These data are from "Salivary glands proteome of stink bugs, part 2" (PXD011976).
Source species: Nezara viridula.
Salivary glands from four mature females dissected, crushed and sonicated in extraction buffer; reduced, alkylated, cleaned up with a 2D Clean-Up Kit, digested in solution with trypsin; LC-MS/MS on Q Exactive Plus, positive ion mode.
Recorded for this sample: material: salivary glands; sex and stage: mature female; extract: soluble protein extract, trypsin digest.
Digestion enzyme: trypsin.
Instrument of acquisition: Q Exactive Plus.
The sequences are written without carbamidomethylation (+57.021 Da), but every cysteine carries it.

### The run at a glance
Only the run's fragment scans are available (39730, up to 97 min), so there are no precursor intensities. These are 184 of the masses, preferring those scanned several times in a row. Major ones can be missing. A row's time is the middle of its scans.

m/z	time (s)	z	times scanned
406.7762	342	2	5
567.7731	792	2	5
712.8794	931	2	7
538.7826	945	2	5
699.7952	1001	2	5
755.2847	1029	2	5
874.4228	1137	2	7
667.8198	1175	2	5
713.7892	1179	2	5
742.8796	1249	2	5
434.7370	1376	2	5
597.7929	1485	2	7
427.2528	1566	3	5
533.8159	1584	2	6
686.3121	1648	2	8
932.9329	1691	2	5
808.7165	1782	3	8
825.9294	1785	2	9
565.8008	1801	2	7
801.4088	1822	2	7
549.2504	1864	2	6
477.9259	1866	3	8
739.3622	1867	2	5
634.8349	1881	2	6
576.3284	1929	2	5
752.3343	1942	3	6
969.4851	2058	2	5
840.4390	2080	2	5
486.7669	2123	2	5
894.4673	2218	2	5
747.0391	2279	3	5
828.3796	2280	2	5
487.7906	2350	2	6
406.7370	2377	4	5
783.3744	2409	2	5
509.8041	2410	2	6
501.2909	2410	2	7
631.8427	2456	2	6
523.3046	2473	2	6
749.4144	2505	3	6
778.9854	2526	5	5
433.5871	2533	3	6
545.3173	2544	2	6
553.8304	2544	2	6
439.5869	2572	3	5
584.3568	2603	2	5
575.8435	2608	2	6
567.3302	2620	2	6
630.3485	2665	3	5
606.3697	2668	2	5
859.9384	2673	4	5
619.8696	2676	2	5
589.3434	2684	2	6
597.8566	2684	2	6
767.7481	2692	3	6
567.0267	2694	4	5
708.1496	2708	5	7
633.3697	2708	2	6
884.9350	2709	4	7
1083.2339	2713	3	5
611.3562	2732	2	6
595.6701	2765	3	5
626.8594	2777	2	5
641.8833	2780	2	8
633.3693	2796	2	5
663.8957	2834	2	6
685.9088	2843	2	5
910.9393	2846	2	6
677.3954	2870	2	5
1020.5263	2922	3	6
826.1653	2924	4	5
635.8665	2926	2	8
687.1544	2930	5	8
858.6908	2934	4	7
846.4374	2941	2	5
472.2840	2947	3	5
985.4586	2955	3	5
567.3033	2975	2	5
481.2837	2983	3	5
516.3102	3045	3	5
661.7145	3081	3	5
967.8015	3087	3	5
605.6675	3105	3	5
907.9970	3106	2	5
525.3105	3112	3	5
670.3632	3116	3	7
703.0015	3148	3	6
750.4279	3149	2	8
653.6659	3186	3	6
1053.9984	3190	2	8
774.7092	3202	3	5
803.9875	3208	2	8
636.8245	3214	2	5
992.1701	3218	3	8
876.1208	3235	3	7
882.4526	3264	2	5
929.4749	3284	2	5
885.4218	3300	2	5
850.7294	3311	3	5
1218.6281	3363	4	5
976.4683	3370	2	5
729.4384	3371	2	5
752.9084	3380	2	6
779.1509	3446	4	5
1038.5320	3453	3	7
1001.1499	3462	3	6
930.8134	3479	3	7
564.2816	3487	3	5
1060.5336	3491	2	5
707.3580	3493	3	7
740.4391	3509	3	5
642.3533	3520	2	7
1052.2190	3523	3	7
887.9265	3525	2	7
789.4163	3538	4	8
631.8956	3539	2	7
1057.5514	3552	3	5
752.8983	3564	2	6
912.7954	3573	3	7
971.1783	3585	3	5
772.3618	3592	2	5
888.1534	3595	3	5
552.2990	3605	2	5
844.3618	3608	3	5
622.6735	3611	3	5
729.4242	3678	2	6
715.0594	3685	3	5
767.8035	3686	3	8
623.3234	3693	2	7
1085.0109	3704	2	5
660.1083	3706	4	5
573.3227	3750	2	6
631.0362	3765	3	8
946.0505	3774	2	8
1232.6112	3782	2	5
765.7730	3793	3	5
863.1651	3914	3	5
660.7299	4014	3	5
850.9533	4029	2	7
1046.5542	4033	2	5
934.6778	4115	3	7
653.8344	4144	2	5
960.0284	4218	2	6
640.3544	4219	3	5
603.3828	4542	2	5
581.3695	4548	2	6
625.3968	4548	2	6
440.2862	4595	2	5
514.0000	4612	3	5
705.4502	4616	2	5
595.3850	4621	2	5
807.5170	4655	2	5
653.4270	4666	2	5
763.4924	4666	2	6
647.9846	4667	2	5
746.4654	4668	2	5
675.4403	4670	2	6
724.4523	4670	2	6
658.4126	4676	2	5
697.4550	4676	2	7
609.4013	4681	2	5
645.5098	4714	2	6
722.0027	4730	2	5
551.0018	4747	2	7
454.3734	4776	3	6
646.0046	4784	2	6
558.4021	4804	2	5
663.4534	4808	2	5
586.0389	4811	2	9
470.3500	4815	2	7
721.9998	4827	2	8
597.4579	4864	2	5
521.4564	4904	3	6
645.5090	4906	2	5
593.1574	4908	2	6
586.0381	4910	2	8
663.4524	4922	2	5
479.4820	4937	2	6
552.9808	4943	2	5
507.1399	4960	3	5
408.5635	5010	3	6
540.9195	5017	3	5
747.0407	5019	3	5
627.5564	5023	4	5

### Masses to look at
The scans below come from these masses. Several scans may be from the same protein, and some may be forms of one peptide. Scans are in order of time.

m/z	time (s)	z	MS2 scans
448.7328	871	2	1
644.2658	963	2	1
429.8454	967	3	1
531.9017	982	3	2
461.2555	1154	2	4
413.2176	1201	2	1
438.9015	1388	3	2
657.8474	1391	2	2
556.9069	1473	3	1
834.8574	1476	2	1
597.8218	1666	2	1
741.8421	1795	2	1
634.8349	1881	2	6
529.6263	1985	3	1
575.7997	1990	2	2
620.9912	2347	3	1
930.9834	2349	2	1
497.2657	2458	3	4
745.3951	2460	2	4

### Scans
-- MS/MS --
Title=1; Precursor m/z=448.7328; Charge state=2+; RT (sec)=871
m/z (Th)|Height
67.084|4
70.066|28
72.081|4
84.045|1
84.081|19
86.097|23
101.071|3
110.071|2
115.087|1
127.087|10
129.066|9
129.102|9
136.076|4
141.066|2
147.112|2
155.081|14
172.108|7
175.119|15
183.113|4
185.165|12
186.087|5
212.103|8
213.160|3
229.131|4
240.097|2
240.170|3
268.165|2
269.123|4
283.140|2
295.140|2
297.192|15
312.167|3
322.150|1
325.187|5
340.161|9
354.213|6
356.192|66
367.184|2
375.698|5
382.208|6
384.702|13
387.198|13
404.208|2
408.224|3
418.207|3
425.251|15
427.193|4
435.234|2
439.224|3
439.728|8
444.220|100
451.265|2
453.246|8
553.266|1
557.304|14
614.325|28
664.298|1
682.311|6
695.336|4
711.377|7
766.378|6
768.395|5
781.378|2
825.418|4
Peak annotations:
| m/z | ion |
|---|---|
| 175.119 | y1 |
| 387.198 | y3 |
| 444.220 | y4 |
| 557.304 | y5 |
| 614.325 | y6 |
| 711.377 | y7 |
| 356.192 | y7 2+ |
| 768.395 | y8 |
| 384.702 | y8 2+ |
| 825.418 | y9 |
| 129.066 | b2 |
| 186.087 | b3 |
| 283.140 | b4 |
| 340.161 | b5 |
| 453.246 | b6 |
| 427.193 | y4-NH3 |
| 375.698 | y8-H2O 2+ |
| 404.208 | y9-H2O 2+ |
| 322.150 | b5-H2O |
| 435.234 | b6-H2O |
| 101.071 | a2 |
| 312.167 | a5 |
| 425.251 | a6 |
| 439.728 | precursor-H2O 2+ |
| 127.087 | internal GP-CO |
| 155.081 | internal GP |
| 212.103 | internal GGP |
| 268.165 | internal PGI |
| 269.123 | internal GGPG |
| 325.187 | internal GPGI |
| 70.066 | imm. P |
| 86.097 | imm. L/I |
Peptide call: AGGPGIGPDR
How sure: 99%

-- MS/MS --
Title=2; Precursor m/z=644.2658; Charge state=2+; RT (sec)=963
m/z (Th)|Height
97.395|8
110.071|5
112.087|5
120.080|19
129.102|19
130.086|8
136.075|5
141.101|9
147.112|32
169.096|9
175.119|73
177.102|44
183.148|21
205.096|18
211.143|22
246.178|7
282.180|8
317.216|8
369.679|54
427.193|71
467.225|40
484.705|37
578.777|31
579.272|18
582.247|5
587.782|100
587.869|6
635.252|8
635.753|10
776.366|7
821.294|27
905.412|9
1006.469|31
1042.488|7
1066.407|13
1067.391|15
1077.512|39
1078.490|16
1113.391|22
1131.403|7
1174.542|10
Peak annotations:
| m/z | ion |
|---|---|
| 175.119 | y1 |
| 467.225 | y3 |
| 582.247 | y4 |
| 369.679 | y5 2+ |
| 427.193 | y6 2+ |
| 484.705 | y7 2+ |
| 205.096 | b2 |
| 821.294 | b7 |
| 1113.391 | b9 |
| 1066.407 | y8-NH3 |
| 177.102 | a2 |
| 635.252 | precursor-H2O 2+ |
| 635.753 | precursor-NH3 2+ |
| 112.087 | imm. R-NH3 |
| 120.080 | imm. F |
| 136.075 | imm. Y |
Peptide call: GFDDDRDYER
How sure: 99%
Likely co-fragmented peptide: LPATENSEEAVK, 2+, precursor 644.32. Ions: y1 147.112, b2 211.143, y2 246.178, b3 282.180, y3 317.216, y8 905.412, y9 1006.469

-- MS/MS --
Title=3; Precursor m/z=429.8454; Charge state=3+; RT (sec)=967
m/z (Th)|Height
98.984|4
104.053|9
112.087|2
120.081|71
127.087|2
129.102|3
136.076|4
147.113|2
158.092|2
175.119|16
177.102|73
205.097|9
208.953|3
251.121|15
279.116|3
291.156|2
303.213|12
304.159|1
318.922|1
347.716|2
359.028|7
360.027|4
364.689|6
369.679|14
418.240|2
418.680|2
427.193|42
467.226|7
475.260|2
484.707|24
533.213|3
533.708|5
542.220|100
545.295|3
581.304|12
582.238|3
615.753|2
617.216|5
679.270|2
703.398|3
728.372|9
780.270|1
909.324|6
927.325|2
Same neutral mass as scan 2, at another charge and at about the same time. Recurring here: scan 2's b2, y1, y3, y5 2+, y6 2+ and y7 2+.
Peak annotations:
| m/z | ion |
|---|---|
| 175.119 | y1 |
| 304.159 | y2 |
| 467.226 | y3 |
| 369.679 | y5 2+ |
| 427.193 | y6 2+ |
| 484.707 | y7 2+ |
| 542.220 | y8 2+ |
| 615.753 | y9 2+ |
| 205.097 | b2 |
| 158.092 | y1-NH3 |
| 418.680 | y6-NH3 2+ |
| 533.213 | y8-H2O 2+ |
| 533.708 | y8-NH3 2+ |
| 177.102 | a2 |
| 112.087 | imm. R-NH3 |
| 120.081 | imm. F |
| 136.076 | imm. Y |
Peptide call: GFDDDRDYER
How sure: 99%

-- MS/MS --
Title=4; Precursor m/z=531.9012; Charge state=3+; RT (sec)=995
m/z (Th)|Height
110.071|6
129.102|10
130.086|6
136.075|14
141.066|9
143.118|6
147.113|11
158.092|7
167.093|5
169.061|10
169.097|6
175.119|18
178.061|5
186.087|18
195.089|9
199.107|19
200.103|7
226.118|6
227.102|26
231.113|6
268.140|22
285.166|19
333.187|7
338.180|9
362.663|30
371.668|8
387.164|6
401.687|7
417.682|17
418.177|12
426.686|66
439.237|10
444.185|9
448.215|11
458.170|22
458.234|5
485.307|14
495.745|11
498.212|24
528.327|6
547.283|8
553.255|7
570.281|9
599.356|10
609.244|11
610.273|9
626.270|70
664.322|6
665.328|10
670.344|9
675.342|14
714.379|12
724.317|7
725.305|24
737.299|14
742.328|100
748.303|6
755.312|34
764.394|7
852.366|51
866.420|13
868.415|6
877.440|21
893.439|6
Peak annotations:
| m/z | ion |
|---|---|
| 175.119 | y1 |
| 338.180 | y2 |
| 498.212 | y3 |
| 626.270 | y4 |
| 755.312 | y5 |
| 852.366 | y6 |
| 426.686 | y6 2+ |
| 285.166 | b2 |
| 439.237 | b4 |
| 570.281 | b5 |
| 742.328 | b7 |
| 371.668 | b7 2+ |
| 158.092 | y1-NH3 |
| 609.244 | y4-NH3 |
| 737.299 | y5-H2O |
| 417.682 | y6-H2O 2+ |
| 418.177 | y6-NH3 2+ |
| 268.140 | b2-NH3 |
| 553.255 | b5-NH3 |
| 610.273 | b6-NH3 |
| 724.317 | b7-H2O |
| 725.305 | b7-NH3 |
| 362.663 | b7-H2O 2+ |
| 199.107 | internal PE-CO |
| 227.102 | internal PE |
| 458.170 | internal PGMGD |
| 136.075 | imm. Y |
Peptide call: QRPGMGDPEQCYR
How sure: 99%

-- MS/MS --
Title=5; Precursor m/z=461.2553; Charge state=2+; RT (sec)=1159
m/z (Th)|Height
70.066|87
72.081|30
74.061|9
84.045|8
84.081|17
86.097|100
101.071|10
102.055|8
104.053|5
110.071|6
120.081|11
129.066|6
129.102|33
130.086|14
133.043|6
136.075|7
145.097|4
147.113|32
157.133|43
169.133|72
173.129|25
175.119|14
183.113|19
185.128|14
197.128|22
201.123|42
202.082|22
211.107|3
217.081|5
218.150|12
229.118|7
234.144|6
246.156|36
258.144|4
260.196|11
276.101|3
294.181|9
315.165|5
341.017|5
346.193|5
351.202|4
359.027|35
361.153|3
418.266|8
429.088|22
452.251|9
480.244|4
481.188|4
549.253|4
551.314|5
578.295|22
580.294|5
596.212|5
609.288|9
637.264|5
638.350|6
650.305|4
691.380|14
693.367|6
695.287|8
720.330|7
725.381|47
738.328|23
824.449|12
Peak annotations:
| m/z | ion |
|---|---|
| 147.113 | y1 |
| 294.181 | y2 |
| 452.251 | y4 |
| 551.314 | y5 |
| 638.350 | y6 |
| 725.381 | y7 |
| 824.449 | y8 |
| 197.128 | b2 |
| 129.102 | y1-H2O |
| 130.086 | y1-NH3 |
| 169.133 | a2 |
| 258.144 | internal VGT |
| 70.066 | imm. P |
| 72.081 | imm. V |
| 74.061 | imm. T |
| 84.081 | imm. K-NH3 |
| 120.081 | imm. F |
Peptide call: PVSSVGTFK
How sure: 99%

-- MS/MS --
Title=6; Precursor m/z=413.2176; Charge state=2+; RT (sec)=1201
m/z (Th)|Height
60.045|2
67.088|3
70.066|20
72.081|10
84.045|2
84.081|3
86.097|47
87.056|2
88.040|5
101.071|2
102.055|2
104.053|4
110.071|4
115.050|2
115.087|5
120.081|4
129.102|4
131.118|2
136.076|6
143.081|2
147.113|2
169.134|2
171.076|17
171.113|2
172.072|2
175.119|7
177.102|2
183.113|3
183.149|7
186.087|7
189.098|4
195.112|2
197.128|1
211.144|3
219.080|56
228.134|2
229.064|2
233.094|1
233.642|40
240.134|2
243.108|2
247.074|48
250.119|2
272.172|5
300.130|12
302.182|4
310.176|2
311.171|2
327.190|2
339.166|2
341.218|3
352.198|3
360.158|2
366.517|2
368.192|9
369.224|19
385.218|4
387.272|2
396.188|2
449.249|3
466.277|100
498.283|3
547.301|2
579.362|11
Peak annotations:
| m/z | ion |
|---|---|
| 175.119 | y1 |
| 272.172 | y2 |
| 369.224 | y3 |
| 466.277 | y4 |
| 233.642 | y4 2+ |
| 579.362 | y5 |
| 247.074 | b2 |
| 360.158 | b3 |
| 352.198 | y3-NH3 |
| 449.249 | y4-NH3 |
| 229.064 | b2-H2O |
| 88.040 | a1 |
| 219.080 | a2 |
| 183.149 | internal LP-CO |
| 195.112 | internal PP |
| 211.144 | internal LP |
| 70.066 | imm. P |
| 86.097 | imm. L/I |
| 104.053 | imm. M |
Peptide call: DMLPPPR
How sure: 99%

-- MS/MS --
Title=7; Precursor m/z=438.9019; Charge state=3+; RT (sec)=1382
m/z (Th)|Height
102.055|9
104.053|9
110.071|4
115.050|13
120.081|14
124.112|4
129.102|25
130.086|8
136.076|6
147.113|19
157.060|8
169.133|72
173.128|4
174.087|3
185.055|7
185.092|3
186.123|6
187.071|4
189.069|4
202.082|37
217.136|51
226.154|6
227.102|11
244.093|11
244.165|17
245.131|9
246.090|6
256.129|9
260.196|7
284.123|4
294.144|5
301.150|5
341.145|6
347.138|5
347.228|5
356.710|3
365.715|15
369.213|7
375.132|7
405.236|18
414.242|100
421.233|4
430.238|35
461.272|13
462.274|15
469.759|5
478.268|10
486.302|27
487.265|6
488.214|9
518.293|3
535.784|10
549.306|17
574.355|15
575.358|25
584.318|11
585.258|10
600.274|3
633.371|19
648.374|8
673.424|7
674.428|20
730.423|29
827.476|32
Peak annotations:
| m/z | ion |
|---|---|
| 147.113 | y1 |
| 244.165 | y2 |
| 486.302 | y5 |
| 633.371 | y6 |
| 730.423 | y7 |
| 365.715 | y7 2+ |
| 827.476 | y8 |
| 414.242 | y8 2+ |
| 535.784 | y11 2+ |
| 245.131 | b2 |
| 488.214 | b5 |
| 129.102 | y1-H2O |
| 130.086 | y1-NH3 |
| 226.154 | y2-H2O |
| 469.759 | y9-H2O 2+ |
| 217.136 | a2 |
| 115.050 | internal GG |
| 186.123 | internal GK |
| 187.071 | internal GE |
| 189.069 | internal MG |
| 227.102 | internal EP |
| 244.093 | internal GGE |
| 246.090 | internal MGG |
| 284.123 | internal GEP |
| 341.145 | internal GGEP |
| 375.132 | internal MGGE |
| 487.265 | internal PFGGK |
| 584.318 | internal PPFGGK |
| 102.055 | imm. E |
| 104.053 | imm. M |
| 120.081 | imm. F |
Peptide call: LMGGEPPFGGKPK
How sure: 99%
Likely co-fragmented peptide: SNVLNSLK, 2+, precursor 437.75. Ions: b2 202.082, y2 260.196, b3 301.150, y3 347.228, y4 461.272, y5 574.355, y6 673.424

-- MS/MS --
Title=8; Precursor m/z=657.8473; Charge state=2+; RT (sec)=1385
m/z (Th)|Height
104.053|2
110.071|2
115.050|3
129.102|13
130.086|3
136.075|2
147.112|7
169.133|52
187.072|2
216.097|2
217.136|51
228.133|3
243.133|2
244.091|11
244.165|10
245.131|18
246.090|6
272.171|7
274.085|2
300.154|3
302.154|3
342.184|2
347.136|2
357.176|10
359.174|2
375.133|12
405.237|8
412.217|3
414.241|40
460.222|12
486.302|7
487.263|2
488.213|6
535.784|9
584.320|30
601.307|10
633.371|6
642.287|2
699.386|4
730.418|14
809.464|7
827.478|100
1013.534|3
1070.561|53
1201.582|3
The same neutral mass as scan 7, at another charge and at about the same time. The peaks in common include scan 7's y1, y2, y5, y6, y7, y8, y8 2+ and y11 2+.
Peak annotations:
| m/z | ion |
|---|---|
| 147.112 | y1 |
| 244.165 | y2 |
| 486.302 | y5 |
| 633.371 | y6 |
| 730.418 | y7 |
| 827.478 | y8 |
| 414.241 | y8 2+ |
| 1013.534 | y10 |
| 1070.561 | y11 |
| 535.784 | y11 2+ |
| 601.307 | y12 2+ |
| 245.131 | b2 |
| 302.154 | b3 |
| 359.174 | b4 |
| 488.213 | b5 |
| 129.102 | y1-H2O |
| 130.086 | y1-NH3 |
| 217.136 | a2 |
| 460.222 | a5 |
| 115.050 | internal GG |
| 187.072 | internal GE |
| 244.091 | internal GGE |
| 246.090 | internal MGG |
| 375.133 | internal MGGE |
| 487.263 | internal PFGGK |
| 584.320 | internal PPFGGK |
| 104.053 | imm. M |
Peptide call: LMGGEPPFGGKPK
How sure: 99%

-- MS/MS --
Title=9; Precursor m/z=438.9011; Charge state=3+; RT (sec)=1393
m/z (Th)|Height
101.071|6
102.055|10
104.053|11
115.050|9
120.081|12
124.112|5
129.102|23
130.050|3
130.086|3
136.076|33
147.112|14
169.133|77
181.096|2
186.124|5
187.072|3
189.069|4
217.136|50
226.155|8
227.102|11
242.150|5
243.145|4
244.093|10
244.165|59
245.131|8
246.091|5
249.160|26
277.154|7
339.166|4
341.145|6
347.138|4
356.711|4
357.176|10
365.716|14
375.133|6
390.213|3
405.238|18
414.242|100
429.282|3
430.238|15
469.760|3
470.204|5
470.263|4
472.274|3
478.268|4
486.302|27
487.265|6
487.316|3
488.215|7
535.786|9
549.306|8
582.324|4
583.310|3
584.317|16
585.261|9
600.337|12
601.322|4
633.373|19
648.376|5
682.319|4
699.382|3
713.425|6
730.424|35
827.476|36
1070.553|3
The same neutral mass as scan 8, in a different charge state and at about the same time. The peaks in common include scan 8's y2, y5, y6, y7, y8, y8 2+, y11 and y11 2+.
Peak annotations:
| m/z | ion |
|---|---|
| 147.112 | y1 |
| 244.165 | y2 |
| 429.282 | y4 |
| 486.302 | y5 |
| 633.373 | y6 |
| 730.424 | y7 |
| 365.716 | y7 2+ |
| 827.476 | y8 |
| 414.242 | y8 2+ |
| 1070.553 | y11 |
| 535.786 | y11 2+ |
| 245.131 | b2 |
| 488.215 | b5 |
| 682.319 | b7 |
| 129.102 | y1-H2O |
| 130.086 | y1-NH3 |
| 226.155 | y2-H2O |
| 469.760 | y9-H2O 2+ |
| 470.204 | b5-H2O |
| 217.136 | a2 |
| 115.050 | internal GG |
| 186.124 | internal GK |
| 187.072 | internal GE |
| 189.069 | internal MG |
| 227.102 | internal EP |
| 243.145 | internal GGK |
| 244.093 | internal GGE |
| 246.091 | internal MGG |
| 341.145 | internal GGEP |
| 375.133 | internal MGGE |
| 390.213 | internal FGGK |
| 487.265 | internal PFGGK |
| 584.317 | internal PPFGGK |
| 102.055 | imm. E |
| 104.053 | imm. M |
| 120.081 | imm. F |
Peptide call: LMGGEPPFGGKPK
How sure: 99%

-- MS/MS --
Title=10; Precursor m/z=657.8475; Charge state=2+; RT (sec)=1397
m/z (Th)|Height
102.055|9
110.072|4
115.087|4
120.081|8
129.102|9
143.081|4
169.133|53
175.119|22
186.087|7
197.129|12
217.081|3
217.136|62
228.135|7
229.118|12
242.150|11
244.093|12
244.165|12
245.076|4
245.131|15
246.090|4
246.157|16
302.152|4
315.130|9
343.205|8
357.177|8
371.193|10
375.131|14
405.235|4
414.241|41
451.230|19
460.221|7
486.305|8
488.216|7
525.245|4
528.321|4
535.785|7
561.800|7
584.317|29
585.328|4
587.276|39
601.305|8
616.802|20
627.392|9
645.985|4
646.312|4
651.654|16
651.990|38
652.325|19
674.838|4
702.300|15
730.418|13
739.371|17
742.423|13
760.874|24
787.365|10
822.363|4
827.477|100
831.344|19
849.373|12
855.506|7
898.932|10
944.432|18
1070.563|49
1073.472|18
The same precursor as scan 8 and at about the same time. Shared peaks include scan 8's y2, y5, y7, y8, y8 2+, y11, y11 2+ and y12 2+.
Peak annotations:
| m/z | ion |
|---|---|
| 244.165 | y2 |
| 486.305 | y5 |
| 730.418 | y7 |
| 827.477 | y8 |
| 414.241 | y8 2+ |
| 1070.563 | y11 |
| 535.785 | y11 2+ |
| 601.305 | y12 2+ |
| 245.131 | b2 |
| 302.152 | b3 |
| 488.216 | b5 |
| 129.102 | y1-H2O |
| 217.136 | a2 |
| 460.221 | a5 |
| 244.093 | internal GGE |
| 246.090 | internal MGG |
| 375.131 | internal MGGE |
| 584.317 | internal PPFGGK |
| 102.055 | imm. E |
| 120.081 | imm. F |
Peptide call: LMGGEPPFGGKPK
How sure: 99%

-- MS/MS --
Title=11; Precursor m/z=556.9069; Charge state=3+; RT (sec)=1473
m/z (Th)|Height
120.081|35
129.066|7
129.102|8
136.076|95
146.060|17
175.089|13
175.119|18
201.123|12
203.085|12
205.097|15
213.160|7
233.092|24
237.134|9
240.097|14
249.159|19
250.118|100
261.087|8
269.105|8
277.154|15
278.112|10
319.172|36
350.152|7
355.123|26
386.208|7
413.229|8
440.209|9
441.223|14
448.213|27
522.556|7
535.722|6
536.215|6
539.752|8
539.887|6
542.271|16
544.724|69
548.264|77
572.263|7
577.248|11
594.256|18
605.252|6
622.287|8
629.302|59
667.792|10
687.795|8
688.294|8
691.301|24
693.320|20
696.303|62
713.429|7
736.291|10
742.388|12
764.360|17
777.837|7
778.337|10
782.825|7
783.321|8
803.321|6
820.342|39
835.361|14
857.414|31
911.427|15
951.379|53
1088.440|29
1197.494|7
Peak annotations:
| m/z | ion |
|---|---|
| 175.119 | y1 |
| 319.172 | y3 |
| 448.213 | y4 |
| 691.301 | y6 |
| 820.342 | y7 |
| 951.379 | y8 |
| 1088.440 | y9 |
| 544.724 | y9 2+ |
| 594.256 | y10 2+ |
| 667.792 | y11 2+ |
| 696.303 | y12 2+ |
| 777.837 | y13 2+ |
| 278.112 | b2 |
| 803.321 | y7-NH3 |
| 535.722 | y9-H2O 2+ |
| 536.215 | y9-NH3 2+ |
| 687.795 | y12-NH3 2+ |
| 261.087 | b2-NH3 |
| 250.118 | a2 |
| 205.097 | internal GF |
| 237.134 | internal VH |
| 269.105 | internal HM |
| 441.223 | internal GFVH |
| 120.081 | imm. F |
| 136.076 | imm. Y |
| 688.294 | y12-NH3 2+ M+1 |
| 778.337 | y13 2+ M+1 |
Peptide call: NYGFVHMENEESGR
How sure: 99%

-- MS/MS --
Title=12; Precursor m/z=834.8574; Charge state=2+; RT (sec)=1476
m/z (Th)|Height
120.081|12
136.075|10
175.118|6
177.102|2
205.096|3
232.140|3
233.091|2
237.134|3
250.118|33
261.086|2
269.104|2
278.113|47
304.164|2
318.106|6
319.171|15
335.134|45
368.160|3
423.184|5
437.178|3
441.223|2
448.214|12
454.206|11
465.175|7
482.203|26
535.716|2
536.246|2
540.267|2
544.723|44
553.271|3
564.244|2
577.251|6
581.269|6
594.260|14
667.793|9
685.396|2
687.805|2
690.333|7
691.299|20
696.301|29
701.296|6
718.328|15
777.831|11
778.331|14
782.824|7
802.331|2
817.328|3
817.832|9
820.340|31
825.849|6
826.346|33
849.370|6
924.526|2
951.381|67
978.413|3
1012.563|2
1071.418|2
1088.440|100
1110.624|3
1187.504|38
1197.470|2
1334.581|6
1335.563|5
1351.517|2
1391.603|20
Same neutral mass as scan 11, in a different charge state and at about the same time. Recurring here: that scan's y7, y8, y9, y9 2+, y10 2+, y11 2+, y12 2+ and y13 2+.
Peak annotations:
| m/z | ion |
|---|---|
| 175.118 | y1 |
| 232.140 | y2 |
| 319.171 | y3 |
| 448.214 | y4 |
| 577.251 | y5 |
| 691.299 | y6 |
| 820.340 | y7 |
| 951.381 | y8 |
| 1088.440 | y9 |
| 544.723 | y9 2+ |
| 1187.504 | y10 |
| 594.260 | y10 2+ |
| 1334.581 | y11 |
| 667.793 | y11 2+ |
| 1391.603 | y12 |
| 696.301 | y12 2+ |
| 777.831 | y13 2+ |
| 278.113 | b2 |
| 335.134 | b3 |
| 482.203 | b4 |
| 581.269 | b5 |
| 718.328 | b6 |
| 849.370 | b7 |
| 978.413 | b8 |
| 802.331 | y7-H2O |
| 1071.418 | y9-NH3 |
| 535.716 | y9-H2O 2+ |
| 261.086 | b2-NH3 |
| 318.106 | b3-NH3 |
| 465.175 | b4-NH3 |
| 564.244 | b5-NH3 |
| 701.296 | b6-NH3 |
| 250.118 | a2 |
| 454.206 | a4 |
| 690.333 | a6 |
| 825.849 | precursor-H2O 2+ |
| 826.346 | precursor-NH3 2+ |
| 177.102 | internal GF-CO |
| 205.096 | internal GF |
| 237.134 | internal VH |
| 269.104 | internal HM |
| 304.164 | internal GFV |
| 368.160 | internal YGF |
| 441.223 | internal GFVH |
| 120.081 | imm. F |
| 136.075 | imm. Y |
| 778.331 | y13 2+ M+1 |
Peptide call: NYGFVHMENEESGR
How sure: 99%

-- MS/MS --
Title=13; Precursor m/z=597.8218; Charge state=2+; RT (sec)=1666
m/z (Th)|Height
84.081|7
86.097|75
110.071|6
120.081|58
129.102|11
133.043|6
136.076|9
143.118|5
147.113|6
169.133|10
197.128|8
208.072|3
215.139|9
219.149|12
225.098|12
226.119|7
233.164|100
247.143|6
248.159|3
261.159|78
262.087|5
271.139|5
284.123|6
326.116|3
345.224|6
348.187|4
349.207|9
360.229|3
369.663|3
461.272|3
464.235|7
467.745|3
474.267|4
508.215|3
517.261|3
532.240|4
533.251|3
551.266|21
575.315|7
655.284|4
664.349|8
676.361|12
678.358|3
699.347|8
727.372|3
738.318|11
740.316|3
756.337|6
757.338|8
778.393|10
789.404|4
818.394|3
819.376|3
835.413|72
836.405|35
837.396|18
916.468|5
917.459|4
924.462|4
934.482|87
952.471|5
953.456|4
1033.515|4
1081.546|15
Peak annotations:
| m/z | ion |
|---|---|
| 147.113 | y1 |
| 248.159 | y2 |
| 349.207 | y3 |
| 464.235 | y4 |
| 551.266 | y5 |
| 664.349 | y6 |
| 778.393 | y7 |
| 835.413 | y8 |
| 934.482 | y9 |
| 467.745 | y9 2+ |
| 1081.546 | y10 |
| 261.159 | b2 |
| 360.229 | b3 |
| 129.102 | y1-H2O |
| 533.251 | y5-H2O |
| 818.394 | y8-NH3 |
| 916.468 | y9-H2O |
| 917.459 | y9-NH3 |
| 233.164 | a2 |
| 219.149 | internal FV-CO |
| 247.143 | internal FV |
| 271.139 | internal VGN |
| 84.081 | imm. K-NH3 |
| 86.097 | imm. L/I |
| 120.081 | imm. F |
Peptide call: IFVGNLSDTTK
How sure: 99%

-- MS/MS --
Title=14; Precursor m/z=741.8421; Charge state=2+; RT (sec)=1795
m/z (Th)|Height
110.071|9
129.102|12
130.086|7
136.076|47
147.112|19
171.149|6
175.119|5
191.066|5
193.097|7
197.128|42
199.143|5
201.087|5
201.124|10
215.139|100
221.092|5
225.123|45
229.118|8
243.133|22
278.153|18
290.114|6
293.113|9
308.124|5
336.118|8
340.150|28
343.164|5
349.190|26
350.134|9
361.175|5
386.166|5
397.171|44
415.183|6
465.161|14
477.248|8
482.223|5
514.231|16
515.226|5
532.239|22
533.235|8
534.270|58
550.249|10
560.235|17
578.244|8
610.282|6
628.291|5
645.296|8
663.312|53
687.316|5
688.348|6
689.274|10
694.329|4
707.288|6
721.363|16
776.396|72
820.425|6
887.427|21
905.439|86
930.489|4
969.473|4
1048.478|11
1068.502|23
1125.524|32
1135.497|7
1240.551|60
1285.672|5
Peak annotations:
| m/z | ion |
|---|---|
| 147.112 | y1 |
| 278.153 | y2 |
| 349.190 | y3 |
| 477.248 | y4 |
| 534.270 | y5 |
| 663.312 | y6 |
| 776.396 | y7 |
| 905.439 | y8 |
| 1068.502 | y9 |
| 1125.524 | y10 |
| 1240.551 | y11 |
| 243.133 | b2 |
| 415.183 | b4 |
| 578.244 | b5 |
| 707.288 | b6 |
| 129.102 | y1-H2O |
| 130.086 | y1-NH3 |
| 645.296 | y6-H2O |
| 887.427 | y8-H2O |
| 225.123 | b2-H2O |
| 340.150 | b3-H2O |
| 397.171 | b4-H2O |
| 560.235 | b5-H2O |
| 689.274 | b6-H2O |
| 215.139 | a2 |
| 550.249 | a5 |
| 193.097 | internal GY-CO |
| 201.124 | internal LD-CO |
| 221.092 | internal GY |
| 229.118 | internal LD |
| 293.113 | internal YE |
| 336.118 | internal DGY |
| 350.134 | internal GYE |
| 386.166 | internal EGQA |
| 465.161 | internal DGYE |
| 136.076 | imm. Y |
Peptide call: ELDGYELEGQAMK
How sure: 99%

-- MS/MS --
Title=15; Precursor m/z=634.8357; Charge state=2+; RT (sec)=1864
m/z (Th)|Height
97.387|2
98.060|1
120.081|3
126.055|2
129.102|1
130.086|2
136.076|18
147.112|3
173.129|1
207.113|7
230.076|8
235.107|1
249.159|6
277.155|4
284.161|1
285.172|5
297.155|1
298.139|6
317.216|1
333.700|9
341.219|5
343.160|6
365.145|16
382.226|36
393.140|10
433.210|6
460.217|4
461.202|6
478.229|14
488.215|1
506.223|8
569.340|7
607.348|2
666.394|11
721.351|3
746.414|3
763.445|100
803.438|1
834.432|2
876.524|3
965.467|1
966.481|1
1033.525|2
Peak annotations:
| m/z | ion |
|---|---|
| 569.340 | y5 |
| 666.394 | y6 |
| 333.700 | y6 2+ |
| 763.445 | y7 |
| 382.226 | y7 2+ |
| 876.524 | y8 |
| 230.076 | b3 |
| 393.140 | b4 |
| 506.223 | b5 |
| 746.414 | y7-NH3 |
| 488.215 | b5-H2O |
| 365.145 | a4 |
| 478.229 | a5 |
| 249.159 | internal YL-CO |
| 277.155 | internal YL |
| 136.076 | imm. Y |
Peptide call: GGDYLPPPPLSR
How sure: 90%

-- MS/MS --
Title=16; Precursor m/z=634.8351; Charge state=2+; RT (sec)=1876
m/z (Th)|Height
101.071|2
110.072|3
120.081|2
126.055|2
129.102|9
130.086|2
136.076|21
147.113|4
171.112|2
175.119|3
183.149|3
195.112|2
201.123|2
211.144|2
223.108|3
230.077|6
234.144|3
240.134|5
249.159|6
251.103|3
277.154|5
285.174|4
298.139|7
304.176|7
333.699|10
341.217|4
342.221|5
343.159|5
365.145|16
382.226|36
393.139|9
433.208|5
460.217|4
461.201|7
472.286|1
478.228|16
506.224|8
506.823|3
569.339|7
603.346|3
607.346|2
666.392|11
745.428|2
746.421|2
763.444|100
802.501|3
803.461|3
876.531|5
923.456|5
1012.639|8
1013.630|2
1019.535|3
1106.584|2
Same precursor as scan 15 and at about the same time. Shared peaks include scan 15's b4, b5, y5, y6, y6 2+, y7, y7 2+ and y8.
Peak annotations:
| m/z | ion |
|---|---|
| 175.119 | y1 |
| 472.286 | y4 |
| 569.339 | y5 |
| 666.392 | y6 |
| 333.699 | y6 2+ |
| 763.444 | y7 |
| 382.226 | y7 2+ |
| 876.531 | y8 |
| 230.077 | b3 |
| 393.139 | b4 |
| 506.224 | b5 |
| 745.428 | y7-H2O |
| 746.421 | y7-NH3 |
| 365.145 | a4 |
| 478.228 | a5 |
| 183.149 | internal LP-CO |
| 195.112 | internal PP |
| 201.123 | internal LS |
| 211.144 | internal LP |
| 249.159 | internal YL-CO |
| 277.154 | internal YL |
| 136.076 | imm. Y |
Peptide call: GGDYLPPPPLSR
How sure: 99%

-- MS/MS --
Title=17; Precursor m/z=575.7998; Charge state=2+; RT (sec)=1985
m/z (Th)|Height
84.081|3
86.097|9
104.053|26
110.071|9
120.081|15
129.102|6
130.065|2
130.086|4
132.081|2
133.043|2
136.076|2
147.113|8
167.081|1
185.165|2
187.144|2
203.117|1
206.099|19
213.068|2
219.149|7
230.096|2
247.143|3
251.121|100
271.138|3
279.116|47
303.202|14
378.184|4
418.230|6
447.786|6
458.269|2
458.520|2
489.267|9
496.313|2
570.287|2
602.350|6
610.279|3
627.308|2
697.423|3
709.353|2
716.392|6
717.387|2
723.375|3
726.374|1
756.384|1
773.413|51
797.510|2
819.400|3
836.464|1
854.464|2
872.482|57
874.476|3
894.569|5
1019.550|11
Peak annotations:
| m/z | ion |
|---|---|
| 147.113 | y1 |
| 303.202 | y3 |
| 418.230 | y4 |
| 489.267 | y5 |
| 602.350 | y6 |
| 716.392 | y7 |
| 773.413 | y8 |
| 872.482 | y9 |
| 1019.550 | y10 |
| 279.116 | b2 |
| 378.184 | b3 |
| 129.102 | y1-H2O |
| 130.086 | y1-NH3 |
| 756.384 | y8-NH3 |
| 854.464 | y9-H2O |
| 251.121 | a2 |
| 219.149 | internal FV-CO |
| 247.143 | internal FV |
| 271.138 | internal VGN |
| 84.081 | imm. K-NH3 |
| 86.097 | imm. L/I |
| 104.053 | imm. M |
| 120.081 | imm. F |
Peptide call: MFVGNLADGVK
How sure: 99%

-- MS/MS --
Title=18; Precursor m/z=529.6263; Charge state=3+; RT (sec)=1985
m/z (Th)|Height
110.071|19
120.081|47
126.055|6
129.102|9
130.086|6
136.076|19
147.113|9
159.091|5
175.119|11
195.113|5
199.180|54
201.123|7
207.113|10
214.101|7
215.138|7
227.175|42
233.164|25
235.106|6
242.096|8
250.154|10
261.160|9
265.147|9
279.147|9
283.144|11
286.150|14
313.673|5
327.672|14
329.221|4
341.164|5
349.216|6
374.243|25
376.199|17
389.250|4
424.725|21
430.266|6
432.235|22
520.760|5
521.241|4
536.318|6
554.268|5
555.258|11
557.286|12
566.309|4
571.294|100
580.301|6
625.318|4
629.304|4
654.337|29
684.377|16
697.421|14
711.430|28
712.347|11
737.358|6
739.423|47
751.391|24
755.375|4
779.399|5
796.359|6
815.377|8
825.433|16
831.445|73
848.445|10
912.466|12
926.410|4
Peak annotations:
| m/z | ion |
|---|---|
| 175.119 | y1 |
| 557.286 | y5 |
| 279.147 | y5 2+ |
| 654.337 | y6 |
| 327.672 | y6 2+ |
| 751.391 | y7 |
| 376.199 | y7 2+ |
| 848.445 | y8 |
| 424.725 | y8 2+ |
| 432.235 | b3 |
| 265.147 | b4 2+ |
| 313.673 | b5 2+ |
| 739.423 | b6 |
| 711.430 | a6 |
| 120.081 | imm. F |
Peptide call: RFQPPLPPPPPMGR
How sure: 99%

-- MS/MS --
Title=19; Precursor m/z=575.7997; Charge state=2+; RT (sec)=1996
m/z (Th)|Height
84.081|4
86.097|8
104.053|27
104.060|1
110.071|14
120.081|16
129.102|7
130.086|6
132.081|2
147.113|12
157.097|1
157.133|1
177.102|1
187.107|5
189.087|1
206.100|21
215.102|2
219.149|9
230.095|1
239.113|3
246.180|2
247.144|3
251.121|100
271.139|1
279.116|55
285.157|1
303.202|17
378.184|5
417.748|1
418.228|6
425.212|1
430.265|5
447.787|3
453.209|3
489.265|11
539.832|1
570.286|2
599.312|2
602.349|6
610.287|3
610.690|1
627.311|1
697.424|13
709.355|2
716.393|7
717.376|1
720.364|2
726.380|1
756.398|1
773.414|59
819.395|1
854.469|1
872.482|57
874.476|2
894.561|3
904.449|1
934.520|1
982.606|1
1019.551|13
Same precursor as scan 17 and at about the same time. Recurring here: scan 17's y3, y4, y5, y6, y7, y8, y9 and y10.
Peak annotations:
| m/z | ion |
|---|---|
| 147.113 | y1 |
| 246.180 | y2 |
| 303.202 | y3 |
| 418.228 | y4 |
| 489.265 | y5 |
| 602.349 | y6 |
| 716.393 | y7 |
| 773.414 | y8 |
| 872.482 | y9 |
| 1019.551 | y10 |
| 279.116 | b2 |
| 378.184 | b3 |
| 129.102 | y1-H2O |
| 130.086 | y1-NH3 |
| 854.469 | y9-H2O |
| 251.121 | a2 |
| 157.097 | internal VG |
| 219.149 | internal FV-CO |
| 247.144 | internal FV |
| 271.139 | internal VGN |
| 285.157 | internal GNL |
| 84.081 | imm. K-NH3 |
| 86.097 | imm. L/I |
| 104.053 | imm. M |
| 120.081 | imm. F |
Peptide call: MFVGNLADGVK
How sure: 99%

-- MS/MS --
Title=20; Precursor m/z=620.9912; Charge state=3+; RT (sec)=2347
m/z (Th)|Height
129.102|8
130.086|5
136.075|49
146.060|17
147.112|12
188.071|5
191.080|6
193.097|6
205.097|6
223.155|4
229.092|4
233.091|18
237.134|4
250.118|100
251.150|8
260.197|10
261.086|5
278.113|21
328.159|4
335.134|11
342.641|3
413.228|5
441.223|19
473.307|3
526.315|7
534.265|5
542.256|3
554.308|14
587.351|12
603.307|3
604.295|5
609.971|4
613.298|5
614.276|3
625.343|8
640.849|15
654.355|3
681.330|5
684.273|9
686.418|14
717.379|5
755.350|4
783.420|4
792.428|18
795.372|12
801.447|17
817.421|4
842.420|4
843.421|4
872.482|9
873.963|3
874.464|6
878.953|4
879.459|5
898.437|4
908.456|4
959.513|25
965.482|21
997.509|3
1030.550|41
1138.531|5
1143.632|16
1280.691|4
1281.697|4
Peak annotations:
| m/z | ion |
|---|---|
| 147.112 | y1 |
| 260.197 | y2 |
| 473.307 | y4 |
| 587.351 | y5 |
| 686.418 | y6 |
| 801.447 | y7 |
| 872.482 | y8 |
| 959.513 | y9 |
| 1030.550 | y10 |
| 1143.632 | y11 |
| 1280.691 | y12 |
| 640.849 | y12 2+ |
| 792.428 | y15 2+ |
| 873.963 | y16 2+ |
| 278.113 | b2 |
| 335.134 | b3 |
| 129.102 | y1-H2O |
| 130.086 | y1-NH3 |
| 783.420 | y15-H2O 2+ |
| 261.086 | b2-NH3 |
| 250.118 | a2 |
| 205.097 | internal GF |
| 223.155 | internal HI-CO |
| 229.092 | internal NN |
| 237.134 | internal VH |
| 251.150 | internal HI |
| 328.159 | internal VNN |
| 441.223 | internal GFVH |
| 136.075 | imm. Y |
| 874.464 | y16 2+ M+1 |
| 1281.697 | y12 M+1 |
Peptide call: NYGFVHIASADVNNVIK
How sure: 99%

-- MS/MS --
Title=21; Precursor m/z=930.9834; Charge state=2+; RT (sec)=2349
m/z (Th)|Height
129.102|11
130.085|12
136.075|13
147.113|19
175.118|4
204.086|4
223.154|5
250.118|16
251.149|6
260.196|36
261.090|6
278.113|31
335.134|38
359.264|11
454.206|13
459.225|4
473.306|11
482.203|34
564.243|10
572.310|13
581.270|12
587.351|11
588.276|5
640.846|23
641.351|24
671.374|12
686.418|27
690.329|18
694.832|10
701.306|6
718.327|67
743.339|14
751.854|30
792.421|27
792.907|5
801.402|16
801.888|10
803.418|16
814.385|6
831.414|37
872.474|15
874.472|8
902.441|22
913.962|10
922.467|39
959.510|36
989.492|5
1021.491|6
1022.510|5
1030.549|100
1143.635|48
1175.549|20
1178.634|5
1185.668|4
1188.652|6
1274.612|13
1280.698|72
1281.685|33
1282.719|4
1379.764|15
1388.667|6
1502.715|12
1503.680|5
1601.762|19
The same neutral mass as scan 20, in a different charge state and at about the same time. Shared peaks include that scan's y6, y8, y9, y10, y11, y12, y12 2+ and y15 2+.
Peak annotations:
| m/z | ion |
|---|---|
| 147.113 | y1 |
| 260.196 | y2 |
| 359.264 | y3 |
| 473.306 | y4 |
| 587.351 | y5 |
| 686.418 | y6 |
| 872.474 | y8 |
| 959.510 | y9 |
| 1030.549 | y10 |
| 1143.635 | y11 |
| 1280.698 | y12 |
| 640.846 | y12 2+ |
| 1379.764 | y13 |
| 792.421 | y15 2+ |
| 278.113 | b2 |
| 335.134 | b3 |
| 482.203 | b4 |
| 581.270 | b5 |
| 718.327 | b6 |
| 831.414 | b7 |
| 902.441 | b8 |
| 989.492 | b9 |
| 1175.549 | b11 |
| 588.276 | b11 2+ |
| 1274.612 | b12 |
| 1388.667 | b13 |
| 694.832 | b13 2+ |
| 1502.715 | b14 |
| 751.854 | b14 2+ |
| 1601.762 | b15 |
| 129.102 | y1-H2O |
| 130.085 | y1-NH3 |
| 261.090 | b2-NH3 |
| 564.243 | b5-NH3 |
| 701.306 | b6-NH3 |
| 814.385 | b7-NH3 |
| 743.339 | b14-NH3 2+ |
| 250.118 | a2 |
| 454.206 | a4 |
| 690.329 | a6 |
| 803.418 | a7 |
| 922.467 | precursor-NH3 2+ |
| 223.154 | internal HI-CO |
| 251.149 | internal HI |
| 136.075 | imm. Y |
| 641.351 | y12 2+ M+1 |
Peptide call: NYGFVHIASADVNNVIK
How sure: 99%

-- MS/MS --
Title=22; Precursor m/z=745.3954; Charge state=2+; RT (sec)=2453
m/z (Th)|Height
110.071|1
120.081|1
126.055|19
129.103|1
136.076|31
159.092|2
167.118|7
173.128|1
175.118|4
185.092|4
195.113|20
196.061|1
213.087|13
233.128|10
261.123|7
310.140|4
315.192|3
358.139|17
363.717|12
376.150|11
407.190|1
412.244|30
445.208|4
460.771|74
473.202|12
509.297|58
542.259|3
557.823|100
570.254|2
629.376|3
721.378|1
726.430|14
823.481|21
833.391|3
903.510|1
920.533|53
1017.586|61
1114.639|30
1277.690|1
Peak annotations:
| m/z | ion |
|---|---|
| 175.118 | y1 |
| 629.376 | y5 |
| 726.430 | y6 |
| 363.717 | y6 2+ |
| 823.481 | y7 |
| 412.244 | y7 2+ |
| 920.533 | y8 |
| 460.771 | y8 2+ |
| 1017.586 | y9 |
| 509.297 | y9 2+ |
| 1114.639 | y10 |
| 557.823 | y10 2+ |
| 213.087 | b2 |
| 376.150 | b3 |
| 473.202 | b4 |
| 570.254 | b5 |
| 903.510 | y8-NH3 |
| 358.139 | b3-H2O |
| 185.092 | a2 |
| 445.208 | a4 |
| 542.259 | a5 |
| 167.118 | internal PP-CO |
| 195.113 | internal PP |
| 233.128 | internal PY-CO |
| 261.123 | internal PY |
| 120.081 | imm. F |
| 136.076 | imm. Y |
Peptide call: DPYPPPPPPPFLR
How sure: 99%

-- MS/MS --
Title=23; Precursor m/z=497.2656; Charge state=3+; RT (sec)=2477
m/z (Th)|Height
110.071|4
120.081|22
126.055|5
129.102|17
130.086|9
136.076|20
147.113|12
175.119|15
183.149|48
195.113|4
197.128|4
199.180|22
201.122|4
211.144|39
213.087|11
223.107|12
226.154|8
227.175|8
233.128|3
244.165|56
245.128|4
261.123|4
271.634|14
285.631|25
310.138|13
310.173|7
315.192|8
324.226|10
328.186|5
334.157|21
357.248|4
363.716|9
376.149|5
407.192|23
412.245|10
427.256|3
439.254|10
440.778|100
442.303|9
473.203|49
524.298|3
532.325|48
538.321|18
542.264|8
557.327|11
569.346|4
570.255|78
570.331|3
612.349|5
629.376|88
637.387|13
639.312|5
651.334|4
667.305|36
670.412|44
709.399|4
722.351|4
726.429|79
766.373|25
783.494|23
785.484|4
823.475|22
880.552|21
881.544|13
Same neutral mass as scan 22, in a different charge state and at about the same time. Recurring here: scan 22's b4, b5, y1, y5, y6, y6 2+, y7 and y7 2+.
Peak annotations:
| m/z | ion |
|---|---|
| 175.119 | y1 |
| 532.325 | y4 |
| 629.376 | y5 |
| 315.192 | y5 2+ |
| 726.429 | y6 |
| 363.716 | y6 2+ |
| 823.475 | y7 |
| 412.245 | y7 2+ |
| 213.087 | b2 |
| 376.149 | b3 |
| 473.203 | b4 |
| 570.255 | b5 |
| 667.305 | b6 |
| 612.349 | y5-NH3 |
| 709.399 | y6-NH3 |
| 542.264 | a5 |
| 639.312 | a6 |
| 195.113 | internal PP |
| 233.128 | internal PY-CO |
| 245.128 | internal PF |
| 261.123 | internal PY |
| 120.081 | imm. F |
| 136.076 | imm. Y |
Peptide call: DPYPPPPPPPFLR
How sure: 98%
Likely co-fragmented peptide: IPILDVVPK, 2+, precursor 497.32. Ions: y1 147.113, b2 211.144, y2 244.165, b3 324.226, y4 442.303, y5 557.327, y6 670.412, y7 783.494, y8 880.552

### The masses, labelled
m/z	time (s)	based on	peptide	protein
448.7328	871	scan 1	AGGPGIGPDR	RNA-binding protein lark (A0A9P0MWU7)
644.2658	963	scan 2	GFDDDRDYER	RNA-binding protein lark (A0A9P0MWU7)
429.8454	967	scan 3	GFDDDRDYER	RNA-binding protein lark (A0A9P0MWU7)
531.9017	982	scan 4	QRPGMGDPEQCYR	RNA-binding protein lark (A0A9P0MWU7)
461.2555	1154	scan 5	PVSSVGTFK	RNA-binding protein lark (A0A9P0MWU7)
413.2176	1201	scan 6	DMLPPPR	RNA-binding protein lark (A0A9P0MWU7)
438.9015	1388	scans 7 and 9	LMGGEPPFGGKPK	RNA-binding protein lark (A0A9P0MWU7)
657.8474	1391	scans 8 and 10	LMGGEPPFGGKPK	RNA-binding protein lark (A0A9P0MWU7)
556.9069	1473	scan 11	NYGFVHMENEESGR	RNA-binding protein lark (A0A9P0MWU7)
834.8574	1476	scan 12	NYGFVHMENEESGR	RNA-binding protein lark (A0A9P0MWU7)
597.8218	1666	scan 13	IFVGNLSDTTK	RNA-binding protein lark (A0A9P0MWU7)
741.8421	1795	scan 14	ELDGYELEGQAMK	RNA-binding protein lark (A0A9P0MWU7)
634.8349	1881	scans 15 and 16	GGDYLPPPPLSR	RNA-binding protein lark (A0A9P0MWU7)
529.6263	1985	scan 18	RFQPPLPPPPPMGR	RNA-binding protein lark (A0A9P0MWU7)
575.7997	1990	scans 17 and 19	MFVGNLADGVK	RNA-binding protein lark (A0A9P0MWU7)
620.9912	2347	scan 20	NYGFVHIASADVNNVIK	RNA-binding protein lark (A0A9P0MWU7)
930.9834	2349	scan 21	NYGFVHIASADVNNVIK	RNA-binding protein lark (A0A9P0MWU7)
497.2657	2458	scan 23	DPYPPPPPPPFLR	RNA-binding protein lark (A0A9P0MWU7)
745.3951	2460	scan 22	DPYPPPPPPPFLR	RNA-binding protein lark (A0A9P0MWU7)

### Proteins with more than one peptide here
- Scans 1, 2, 3, 4, 5, 6, 7, 8, 9, 10, 11, 12, 13, 14, 15, 16, 17, 18, 19, 20, 21, 22 and 23: 14 peptides of RNA-binding protein lark (NEZAVI_LOCUS15003, A0A9P0MWU7). These scans cover residues 2-21, 43-56, 90-100, 122-151, 161-173, 187-196, 207-219, 222-234, 249-279 and 282-293 of its 356 residues.